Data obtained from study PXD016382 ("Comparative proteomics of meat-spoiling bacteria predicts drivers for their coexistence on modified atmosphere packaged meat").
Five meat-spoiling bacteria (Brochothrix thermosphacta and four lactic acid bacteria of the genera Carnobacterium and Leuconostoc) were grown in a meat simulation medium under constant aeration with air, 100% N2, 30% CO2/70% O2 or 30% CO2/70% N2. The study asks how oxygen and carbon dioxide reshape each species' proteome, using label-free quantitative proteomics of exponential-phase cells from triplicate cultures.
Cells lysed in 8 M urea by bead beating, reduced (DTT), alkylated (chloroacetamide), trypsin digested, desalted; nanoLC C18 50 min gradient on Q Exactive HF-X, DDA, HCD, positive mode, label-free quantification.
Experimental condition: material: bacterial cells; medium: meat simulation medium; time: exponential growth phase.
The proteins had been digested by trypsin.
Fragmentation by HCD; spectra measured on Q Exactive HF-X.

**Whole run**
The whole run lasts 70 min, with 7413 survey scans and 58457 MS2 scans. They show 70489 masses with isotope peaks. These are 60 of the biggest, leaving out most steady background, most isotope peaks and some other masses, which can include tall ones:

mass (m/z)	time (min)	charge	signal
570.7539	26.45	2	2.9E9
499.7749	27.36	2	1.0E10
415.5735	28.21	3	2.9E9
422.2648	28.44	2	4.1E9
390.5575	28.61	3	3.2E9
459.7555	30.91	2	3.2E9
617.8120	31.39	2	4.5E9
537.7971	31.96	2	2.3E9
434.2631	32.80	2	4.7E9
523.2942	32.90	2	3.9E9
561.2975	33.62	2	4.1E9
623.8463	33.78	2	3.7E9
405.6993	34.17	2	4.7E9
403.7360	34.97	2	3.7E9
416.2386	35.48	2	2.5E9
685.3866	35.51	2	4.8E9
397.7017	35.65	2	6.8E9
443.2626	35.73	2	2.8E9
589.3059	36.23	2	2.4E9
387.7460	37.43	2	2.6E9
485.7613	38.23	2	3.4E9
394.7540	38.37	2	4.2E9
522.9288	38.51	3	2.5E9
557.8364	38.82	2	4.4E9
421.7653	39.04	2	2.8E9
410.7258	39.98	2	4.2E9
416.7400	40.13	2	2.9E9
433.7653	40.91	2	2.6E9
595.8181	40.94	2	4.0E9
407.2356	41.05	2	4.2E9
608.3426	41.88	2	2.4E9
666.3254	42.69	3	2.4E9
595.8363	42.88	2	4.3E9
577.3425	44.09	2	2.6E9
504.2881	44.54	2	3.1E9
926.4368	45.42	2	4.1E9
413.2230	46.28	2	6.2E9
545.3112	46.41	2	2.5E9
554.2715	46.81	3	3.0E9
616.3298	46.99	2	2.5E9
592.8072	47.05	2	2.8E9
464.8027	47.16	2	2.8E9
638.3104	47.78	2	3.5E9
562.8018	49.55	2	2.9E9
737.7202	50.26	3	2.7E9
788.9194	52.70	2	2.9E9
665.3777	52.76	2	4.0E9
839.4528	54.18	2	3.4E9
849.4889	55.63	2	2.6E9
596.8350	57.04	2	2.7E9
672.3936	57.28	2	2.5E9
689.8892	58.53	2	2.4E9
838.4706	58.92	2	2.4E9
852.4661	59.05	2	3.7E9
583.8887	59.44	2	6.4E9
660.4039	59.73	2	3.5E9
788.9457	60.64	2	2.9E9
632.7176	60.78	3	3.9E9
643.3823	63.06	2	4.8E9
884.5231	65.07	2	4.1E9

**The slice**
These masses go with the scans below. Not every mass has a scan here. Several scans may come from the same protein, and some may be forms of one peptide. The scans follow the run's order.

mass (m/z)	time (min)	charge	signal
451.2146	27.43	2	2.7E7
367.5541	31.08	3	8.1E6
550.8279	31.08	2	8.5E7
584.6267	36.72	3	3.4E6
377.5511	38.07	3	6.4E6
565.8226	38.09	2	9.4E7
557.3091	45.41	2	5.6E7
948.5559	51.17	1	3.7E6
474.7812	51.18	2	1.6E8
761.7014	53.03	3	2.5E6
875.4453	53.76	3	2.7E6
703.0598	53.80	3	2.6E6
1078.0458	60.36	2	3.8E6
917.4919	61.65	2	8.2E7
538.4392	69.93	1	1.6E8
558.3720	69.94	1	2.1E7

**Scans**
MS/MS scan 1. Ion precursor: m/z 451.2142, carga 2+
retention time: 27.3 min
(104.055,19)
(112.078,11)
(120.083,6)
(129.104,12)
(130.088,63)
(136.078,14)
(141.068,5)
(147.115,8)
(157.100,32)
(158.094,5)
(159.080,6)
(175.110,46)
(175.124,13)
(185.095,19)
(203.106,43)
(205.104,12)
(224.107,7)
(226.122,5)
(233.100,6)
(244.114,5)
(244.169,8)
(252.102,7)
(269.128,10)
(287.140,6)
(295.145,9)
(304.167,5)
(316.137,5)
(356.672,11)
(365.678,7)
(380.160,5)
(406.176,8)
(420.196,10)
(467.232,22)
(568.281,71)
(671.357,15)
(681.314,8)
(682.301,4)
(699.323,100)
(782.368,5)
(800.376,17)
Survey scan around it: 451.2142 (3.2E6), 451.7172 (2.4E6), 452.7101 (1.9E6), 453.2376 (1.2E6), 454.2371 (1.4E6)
Possible identities:
* TTMTYER (0.99)
Protein: Peroxiredoxin (CNY62_01200, A0A1D2LUM2)
Marked peaks:
104.055  Imm-M
136.078  Imm-Y
158.094  y1-NH3
175.110  a2
175.124  y1
185.095  b2-H2O
203.106  b2
205.104  internal TM-CO
233.100  internal TM
287.140  y2-NH3
304.167  y2
316.137  b3-H2O
467.232  y3
568.281  y4
681.314  y5-H2O
682.301  y5-NH3
699.323  y5
782.368  y6-H2O
800.376  y6

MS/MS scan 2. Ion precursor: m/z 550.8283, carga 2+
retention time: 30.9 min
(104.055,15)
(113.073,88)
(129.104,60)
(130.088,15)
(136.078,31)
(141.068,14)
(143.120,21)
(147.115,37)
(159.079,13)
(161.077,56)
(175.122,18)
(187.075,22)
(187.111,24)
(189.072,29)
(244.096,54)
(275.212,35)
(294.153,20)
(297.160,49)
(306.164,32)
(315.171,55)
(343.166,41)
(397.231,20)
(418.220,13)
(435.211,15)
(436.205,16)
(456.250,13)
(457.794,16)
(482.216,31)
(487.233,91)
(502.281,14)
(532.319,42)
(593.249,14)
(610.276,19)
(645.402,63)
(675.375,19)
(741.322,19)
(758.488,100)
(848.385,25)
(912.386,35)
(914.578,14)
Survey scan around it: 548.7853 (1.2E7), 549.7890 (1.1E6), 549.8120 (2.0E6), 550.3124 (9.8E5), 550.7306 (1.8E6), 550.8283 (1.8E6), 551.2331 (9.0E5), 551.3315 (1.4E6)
Possible identities:
* ADGVIIAADKK (0.99)
Protein: PTS fructose transporter subunit IIC (CNY62_08395, A0A291BZ62)
Marked peaks:
129.104  y1-H2O
130.088  y1-NH3
147.115  y1
159.079  a2
187.075  b2
244.096  b3
275.212  y2
315.171  a4
343.166  b4
456.250  b5
457.794  y9²⁺
532.319  y5
645.402  y6
758.488  y7
914.578  y9
Likely also present: GMGNMQGMM(+15.99)K [z=2] - b2 189.072, y2 294.153, y4 482.216, y5 610.276, y6 741.322, y8 912.386

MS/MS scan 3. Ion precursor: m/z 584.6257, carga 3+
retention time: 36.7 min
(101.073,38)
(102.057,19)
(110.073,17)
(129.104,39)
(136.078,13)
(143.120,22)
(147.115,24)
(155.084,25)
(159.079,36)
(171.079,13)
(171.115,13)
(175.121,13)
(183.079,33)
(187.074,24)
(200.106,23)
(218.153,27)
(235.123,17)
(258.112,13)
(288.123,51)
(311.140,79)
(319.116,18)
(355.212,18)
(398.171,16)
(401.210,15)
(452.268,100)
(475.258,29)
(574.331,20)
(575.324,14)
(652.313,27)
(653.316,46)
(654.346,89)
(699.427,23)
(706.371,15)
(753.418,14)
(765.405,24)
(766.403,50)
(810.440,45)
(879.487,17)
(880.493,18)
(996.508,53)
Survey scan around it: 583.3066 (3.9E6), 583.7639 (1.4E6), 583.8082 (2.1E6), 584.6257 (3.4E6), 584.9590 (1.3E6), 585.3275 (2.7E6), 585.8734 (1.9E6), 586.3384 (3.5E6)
Possible identities:
* (-18.01)-EAQSSTGIGEGVAMPHAK (0.70)
* other (0.30)
Protein: PTS fructose transporter subunit IIC (CNY62_08395, A0A291BZ62), if the peptide is right
Marked peaks:
101.073  Imm-Q
102.057  Imm-E
110.073  Imm-H
129.104  y1-H2O
143.120  internal GI-CO
147.115  y1
155.084  a2
159.079  internal TG
171.115  internal GI
183.079  b2
187.074  internal GE
200.106  internal AQ
218.153  y2
235.123  internal PH
311.140  b3
355.212  y3
398.171  b4
452.268  y4
654.346  y6
753.418  y7
810.440  y8
996.508  y10

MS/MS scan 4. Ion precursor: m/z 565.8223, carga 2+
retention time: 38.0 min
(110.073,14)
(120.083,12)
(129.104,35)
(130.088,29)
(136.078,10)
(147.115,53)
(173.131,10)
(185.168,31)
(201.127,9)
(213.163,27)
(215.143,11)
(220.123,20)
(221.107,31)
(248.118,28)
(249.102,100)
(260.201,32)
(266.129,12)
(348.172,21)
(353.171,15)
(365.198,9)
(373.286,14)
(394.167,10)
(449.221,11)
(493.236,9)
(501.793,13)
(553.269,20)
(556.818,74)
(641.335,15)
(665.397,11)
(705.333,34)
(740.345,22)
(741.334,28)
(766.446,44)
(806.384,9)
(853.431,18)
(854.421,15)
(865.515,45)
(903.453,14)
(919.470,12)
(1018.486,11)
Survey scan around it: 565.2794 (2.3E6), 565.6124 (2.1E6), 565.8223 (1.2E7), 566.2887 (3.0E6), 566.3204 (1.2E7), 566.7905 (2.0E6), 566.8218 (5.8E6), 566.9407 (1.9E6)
Possible identities:
* QHVTYEILK (0.99)
Protein: Peroxiredoxin (CNY62_01200, A0A1D2LUM2)
Marked peaks:
110.073  Imm-H
129.104  y1-H2O
130.088  y1-NH3
136.078  Imm-Y
147.115  y1
173.131  internal VT-CO
201.127  internal VT
248.118  b2-H2O
249.102  b2-NH3
260.201  y2
266.129  b2
348.172  b3-NH3
365.198  b3
373.286  y3
394.167  internal TYE
449.221  b4-NH3
493.236  internal VTYE
501.793  y8²⁺
556.818  precursor-H2O²⁺
665.397  y5
740.345  b6-H2O
741.334  b6-NH3
766.446  y6
853.431  b7-H2O
854.421  b7-NH3
865.515  y7

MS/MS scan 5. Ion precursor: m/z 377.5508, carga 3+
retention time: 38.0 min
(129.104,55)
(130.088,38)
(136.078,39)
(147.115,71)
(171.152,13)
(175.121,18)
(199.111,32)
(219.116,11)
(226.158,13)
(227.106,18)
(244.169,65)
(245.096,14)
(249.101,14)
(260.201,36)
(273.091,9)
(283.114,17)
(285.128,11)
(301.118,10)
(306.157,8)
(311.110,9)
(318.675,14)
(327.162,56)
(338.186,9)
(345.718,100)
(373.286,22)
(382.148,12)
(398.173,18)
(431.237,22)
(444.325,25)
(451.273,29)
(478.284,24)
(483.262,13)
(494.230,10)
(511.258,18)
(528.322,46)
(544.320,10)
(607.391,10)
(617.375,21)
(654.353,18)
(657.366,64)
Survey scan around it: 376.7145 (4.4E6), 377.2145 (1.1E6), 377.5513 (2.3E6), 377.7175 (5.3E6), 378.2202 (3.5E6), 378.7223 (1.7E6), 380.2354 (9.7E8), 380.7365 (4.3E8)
Same neutral mass as scan 4, in a different charge state and at about the same time. Recurring here: that scan's y1, y2 and y3.
Possible identities:
* QHVTYEILK (0.90)
Protein: Peroxiredoxin (CNY62_01200, A0A1D2LUM2)
Marked peaks:
130.088  y1-NH3
136.078  Imm-Y
147.115  y1
249.101  b2-NH3
260.201  y2
373.286  y3

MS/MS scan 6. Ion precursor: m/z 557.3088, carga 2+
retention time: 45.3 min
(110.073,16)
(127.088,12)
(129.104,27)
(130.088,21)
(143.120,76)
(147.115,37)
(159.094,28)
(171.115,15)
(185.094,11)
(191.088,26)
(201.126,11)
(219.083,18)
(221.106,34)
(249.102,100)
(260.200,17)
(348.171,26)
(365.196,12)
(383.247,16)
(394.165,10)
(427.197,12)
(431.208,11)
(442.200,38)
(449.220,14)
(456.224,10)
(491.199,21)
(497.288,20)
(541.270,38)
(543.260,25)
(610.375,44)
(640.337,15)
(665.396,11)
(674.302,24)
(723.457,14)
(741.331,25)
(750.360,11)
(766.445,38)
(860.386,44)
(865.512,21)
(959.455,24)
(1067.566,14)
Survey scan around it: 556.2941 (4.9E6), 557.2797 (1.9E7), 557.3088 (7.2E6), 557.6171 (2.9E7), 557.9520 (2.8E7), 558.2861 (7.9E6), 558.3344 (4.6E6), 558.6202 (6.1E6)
Compared with scan 4, the neutral mass is about 17.03 Da lighter. The peaks in common include that scan's y1, y2, y5, y6 and y7. Moved by the same mass: scan 4's b2 to 249.102, b3 to 348.171.
Possible identities:
* (-17.03)-QHVTYEILK (0.99)
Protein: Peroxiredoxin (CNY62_01200, A0A1D2LUM2)
Marked peaks:
110.073  Imm-H
129.104  y1-H2O
130.088  y1-NH3
147.115  y1
221.106  a2
249.102  b2
260.200  y2
348.171  b3
394.165  internal TYE
431.208  b4-H2O
449.220  b4
665.396  y5
741.331  b6
766.445  y6
865.512  y7
Likely also present: M(+15.99)AGNTLDNDILNHVK [z=3] - b2 219.083, y3 383.247, b5 491.199, y4 497.288, y5 610.375, y6 723.457, y9 1067.566

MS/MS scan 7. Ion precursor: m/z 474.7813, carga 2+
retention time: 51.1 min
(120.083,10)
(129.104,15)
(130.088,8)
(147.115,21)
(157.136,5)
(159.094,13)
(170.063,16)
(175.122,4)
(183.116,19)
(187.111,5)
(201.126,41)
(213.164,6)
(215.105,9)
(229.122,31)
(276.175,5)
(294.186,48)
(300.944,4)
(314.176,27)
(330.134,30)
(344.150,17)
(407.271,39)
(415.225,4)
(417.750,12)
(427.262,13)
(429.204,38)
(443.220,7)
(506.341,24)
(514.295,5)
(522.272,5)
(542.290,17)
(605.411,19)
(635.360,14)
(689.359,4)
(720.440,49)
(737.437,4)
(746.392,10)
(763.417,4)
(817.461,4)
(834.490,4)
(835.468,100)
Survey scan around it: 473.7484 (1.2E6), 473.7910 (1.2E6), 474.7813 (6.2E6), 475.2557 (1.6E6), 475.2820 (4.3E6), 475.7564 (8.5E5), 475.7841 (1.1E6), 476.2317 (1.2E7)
Possible identities:
* IDDVVLFK (0.99)
Protein: PTS fructose transporter subunit IIC (CNY62_08395, A0A291BZ62)
Marked peaks:
120.083  Imm-F
129.104  y1-H2O
130.088  y1-NH3
147.115  y1
187.111  internal DV-CO
201.126  a2
213.164  internal VL
215.105  internal DV
229.122  b2
276.175  y2-H2O
294.186  y2
314.176  internal DVV
330.134  internal DDV
344.150  b3
407.271  y3
415.225  a4
427.262  internal DVVL
429.204  internal DDVV
443.220  b4
506.341  y4
514.295  a5
542.290  b5
605.411  y5
720.440  y6
817.461  y7-H2O
835.468  y7

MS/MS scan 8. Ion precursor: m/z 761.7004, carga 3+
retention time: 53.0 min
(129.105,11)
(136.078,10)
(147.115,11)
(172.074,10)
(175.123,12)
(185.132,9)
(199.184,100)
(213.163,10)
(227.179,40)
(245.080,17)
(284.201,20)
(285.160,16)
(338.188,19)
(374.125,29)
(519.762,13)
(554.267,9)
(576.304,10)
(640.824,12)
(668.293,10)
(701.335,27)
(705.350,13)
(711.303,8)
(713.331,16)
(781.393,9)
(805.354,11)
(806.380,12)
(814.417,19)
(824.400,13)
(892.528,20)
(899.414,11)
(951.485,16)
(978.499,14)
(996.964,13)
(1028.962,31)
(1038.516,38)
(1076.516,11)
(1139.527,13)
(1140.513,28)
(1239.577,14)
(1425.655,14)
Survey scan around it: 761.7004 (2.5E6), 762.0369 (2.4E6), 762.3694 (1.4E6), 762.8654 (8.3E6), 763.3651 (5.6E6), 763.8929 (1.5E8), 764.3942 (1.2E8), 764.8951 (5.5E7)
Possible identities:
* ILGSDADSVWVSTFHSM(+15.99)C(+57.02)VR (0.90)
Protein: ATP-dependent DNA helicase (pcrA, A0A2X0S2N2)
Marked peaks:
175.123  y1
199.184  a2
227.179  b2
284.201  b3
668.293  y5
713.331  y11²⁺
805.354  y6
806.380  y13²⁺
899.414  y15²⁺
996.964  y18-CH4SO²⁺
1028.962  y18²⁺
1140.513  y9
1239.577  y10
1425.655  y11

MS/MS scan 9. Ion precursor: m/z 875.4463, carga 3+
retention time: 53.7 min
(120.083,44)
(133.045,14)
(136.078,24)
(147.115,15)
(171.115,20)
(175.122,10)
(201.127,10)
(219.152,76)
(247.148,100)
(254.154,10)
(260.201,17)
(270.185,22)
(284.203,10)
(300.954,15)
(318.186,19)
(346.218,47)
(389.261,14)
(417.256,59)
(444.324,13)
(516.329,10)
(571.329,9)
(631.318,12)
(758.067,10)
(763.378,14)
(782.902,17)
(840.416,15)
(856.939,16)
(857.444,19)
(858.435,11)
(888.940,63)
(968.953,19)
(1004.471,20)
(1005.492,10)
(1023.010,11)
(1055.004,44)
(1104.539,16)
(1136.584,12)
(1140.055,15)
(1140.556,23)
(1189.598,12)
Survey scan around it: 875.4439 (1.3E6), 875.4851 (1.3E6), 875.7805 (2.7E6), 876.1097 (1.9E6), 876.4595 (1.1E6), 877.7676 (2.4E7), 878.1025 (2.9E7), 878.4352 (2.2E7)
Possible identities:
* FVVAVTAC(+57.02)PN(+0.98)GIAHTYM(+15.99)SEDALLK (0.95)
Protein: PTS fructose transporter subunit IIC (CNY62_08395, A0A291BZ62)
Marked peaks:
120.083  Imm-F
133.045  Imm-C(cam)
136.078  Imm-Y
147.115  y1
171.115  internal VA
201.127  internal VT
219.152  a2
247.148  b2
260.201  y2
270.185  internal VVA
346.218  b3
389.261  a4
417.256  b4
444.324  y4
516.329  b5
782.902  y14²⁺
840.416  y15²⁺
856.939  y16-CH4SO²⁺
857.444  y16-CH4SO²⁺ isotope
888.940  y16²⁺
1004.471  y18²⁺
1055.004  y19²⁺
1104.539  y20²⁺
1140.055  y21²⁺
1140.556  y21²⁺ isotope
1189.598  y22²⁺

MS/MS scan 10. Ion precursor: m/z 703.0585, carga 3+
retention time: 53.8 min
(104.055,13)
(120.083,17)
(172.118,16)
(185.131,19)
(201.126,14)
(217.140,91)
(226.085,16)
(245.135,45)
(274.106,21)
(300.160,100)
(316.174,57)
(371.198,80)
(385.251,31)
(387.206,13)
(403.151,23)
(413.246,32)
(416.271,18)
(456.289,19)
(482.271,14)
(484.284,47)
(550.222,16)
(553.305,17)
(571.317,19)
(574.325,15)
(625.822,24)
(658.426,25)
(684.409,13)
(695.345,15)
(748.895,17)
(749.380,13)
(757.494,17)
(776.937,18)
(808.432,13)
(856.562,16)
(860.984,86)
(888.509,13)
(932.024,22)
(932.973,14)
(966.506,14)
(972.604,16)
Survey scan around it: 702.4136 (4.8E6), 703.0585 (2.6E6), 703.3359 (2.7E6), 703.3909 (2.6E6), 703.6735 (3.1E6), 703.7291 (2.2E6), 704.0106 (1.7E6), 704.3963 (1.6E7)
Possible identities:
* MIAAPASGADLHLQTIAALSR (0.60)
* other (0.40)
Protein: PTS fructose transporter subunit IIC (CNY62_08395, A0A291BZ62), if the peptide is right
Marked peaks:
104.055  Imm-M
217.140  a2
245.135  b2
300.160  internal ADL
316.174  b3
456.289  internal LQTI
776.937  y15²⁺
860.984  y17²⁺
932.024  y19²⁺
972.604  y9

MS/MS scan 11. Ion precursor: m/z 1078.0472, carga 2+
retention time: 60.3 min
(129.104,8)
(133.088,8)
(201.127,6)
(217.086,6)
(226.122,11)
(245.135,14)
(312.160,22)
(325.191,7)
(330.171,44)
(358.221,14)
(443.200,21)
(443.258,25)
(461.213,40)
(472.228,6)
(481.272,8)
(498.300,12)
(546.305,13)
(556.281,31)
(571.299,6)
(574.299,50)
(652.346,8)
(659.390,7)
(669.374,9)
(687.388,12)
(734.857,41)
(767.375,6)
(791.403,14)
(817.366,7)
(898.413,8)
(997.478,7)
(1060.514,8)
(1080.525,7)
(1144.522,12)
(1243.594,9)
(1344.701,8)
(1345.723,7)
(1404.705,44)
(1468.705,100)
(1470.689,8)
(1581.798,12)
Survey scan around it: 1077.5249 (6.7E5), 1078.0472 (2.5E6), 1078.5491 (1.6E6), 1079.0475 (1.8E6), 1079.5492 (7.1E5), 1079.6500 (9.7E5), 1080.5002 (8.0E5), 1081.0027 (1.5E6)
Possible identities:
* ISELMLPQVM(+15.99)VMDMTATTK (0.98)
Protein: PTS fructose transporter subunit IIC (CNY62_08395, A0A291BZ62)
Marked peaks:
129.104  y1-H2O
201.127  b2
217.086  internal SE
226.122  internal PQ
245.135  internal LM
312.160  b3-H2O
325.191  internal PQV
330.171  b3
358.221  internal LML
443.258  b4
461.213  internal SELM
472.228  internal PQVM(+15.99)
546.305  a5
571.299  internal PQVM(+15.99)V
574.299  b5
652.346  y6
659.390  a6
669.374  b6-H2O
687.388  b6
734.857  y13²⁺
767.375  y7
791.403  y14²⁺
898.413  y8
997.478  y9
1080.525  y10-CH4SO
1144.522  y10
1243.594  y11
1404.705  y13-CH4SO
1468.705  y13
1581.798  y14

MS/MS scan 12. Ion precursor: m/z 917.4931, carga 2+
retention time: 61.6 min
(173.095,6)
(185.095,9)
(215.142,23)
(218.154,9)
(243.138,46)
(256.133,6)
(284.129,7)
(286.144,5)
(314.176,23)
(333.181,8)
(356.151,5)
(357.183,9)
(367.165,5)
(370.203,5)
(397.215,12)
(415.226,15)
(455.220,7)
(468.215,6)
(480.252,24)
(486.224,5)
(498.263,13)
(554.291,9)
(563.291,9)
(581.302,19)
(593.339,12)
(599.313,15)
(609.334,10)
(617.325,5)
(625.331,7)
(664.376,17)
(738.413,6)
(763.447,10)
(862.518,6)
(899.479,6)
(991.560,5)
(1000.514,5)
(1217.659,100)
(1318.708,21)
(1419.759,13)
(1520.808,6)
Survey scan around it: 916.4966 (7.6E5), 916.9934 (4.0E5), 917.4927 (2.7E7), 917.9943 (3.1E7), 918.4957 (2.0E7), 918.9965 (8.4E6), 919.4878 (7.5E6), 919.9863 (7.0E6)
Possible identities:
* LEATTTPEEVVALFDAK (0.99)
Protein: PTS fructose transporter subunit IIC (CNY62_08395, A0A291BZ62)
Marked peaks:
173.095  internal AT
215.142  a2
218.154  y2
243.138  b2
314.176  b3
333.181  y3
356.151  internal PEE
397.215  b4-H2O
415.226  b4
455.220  internal PEEV
480.252  y4
498.263  b5-H2O
554.291  internal PEEVV
593.339  y5
599.313  b6-H2O
609.334  y11²⁺
617.325  b6
625.331  internal PEEVVA
664.376  y6
763.447  y7
862.518  y8
991.560  y9
1217.659  y11
1318.708  y12
1419.759  y13
1520.808  y14

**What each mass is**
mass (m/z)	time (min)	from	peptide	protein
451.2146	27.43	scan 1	TTMTYER	Peroxiredoxin (A0A1D2LUM2)
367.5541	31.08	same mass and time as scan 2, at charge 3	ADGVIIAADKK	PTS fructose transporter subunit IIC (A0A291BZ62)
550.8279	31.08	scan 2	ADGVIIAADKK	PTS fructose transporter subunit IIC (A0A291BZ62)
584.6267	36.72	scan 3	(-18.01)-EAQSSTGIGEGVAMPHAK (uncertain)	PTS fructose transporter subunit IIC (A0A291BZ62), if the peptide is right
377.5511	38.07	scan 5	QHVTYEILK	Peroxiredoxin (A0A1D2LUM2)
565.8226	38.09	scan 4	QHVTYEILK	Peroxiredoxin (A0A1D2LUM2)
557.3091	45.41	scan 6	(-17.03)-QHVTYEILK	Peroxiredoxin (A0A1D2LUM2)
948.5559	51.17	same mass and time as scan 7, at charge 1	IDDVVLFK	PTS fructose transporter subunit IIC (A0A291BZ62)
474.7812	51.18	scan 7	IDDVVLFK	PTS fructose transporter subunit IIC (A0A291BZ62)
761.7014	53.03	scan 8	ILGSDADSVWVSTFHSM(+15.99)C(+57.02)VR	pcrA
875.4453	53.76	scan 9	FVVAVTAC(+57.02)PN(+0.98)GIAHTYM(+15.99)SEDALLK	PTS fructose transporter subunit IIC (A0A291BZ62)
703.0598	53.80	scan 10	MIAAPASGADLHLQTIAALSR (uncertain)	PTS fructose transporter subunit IIC (A0A291BZ62), if the peptide is right
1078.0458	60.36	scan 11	ISELMLPQVM(+15.99)VMDMTATTK	PTS fructose transporter subunit IIC (A0A291BZ62)
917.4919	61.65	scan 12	LEATTTPEEVVALFDAK	PTS fructose transporter subunit IIC (A0A291BZ62)
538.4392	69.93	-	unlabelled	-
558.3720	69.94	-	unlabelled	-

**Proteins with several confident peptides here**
- Scans 1, 4, 5 and 6: 2 peptides of Peroxiredoxin (CNY62_01200, A0A1D2LUM2). These scans cover residues 53-68 of its 127 residues.
- Scans 2, 7, 9, 11 and 12: 5 peptides of PTS fructose transporter subunit IIC (CNY62_08395, A0A291BZ62). These scans cover residues 3-21, 38-45, 133-149, 169-192 and 223-233 of its 628 residues. Scans 3 and 10 may belong here too.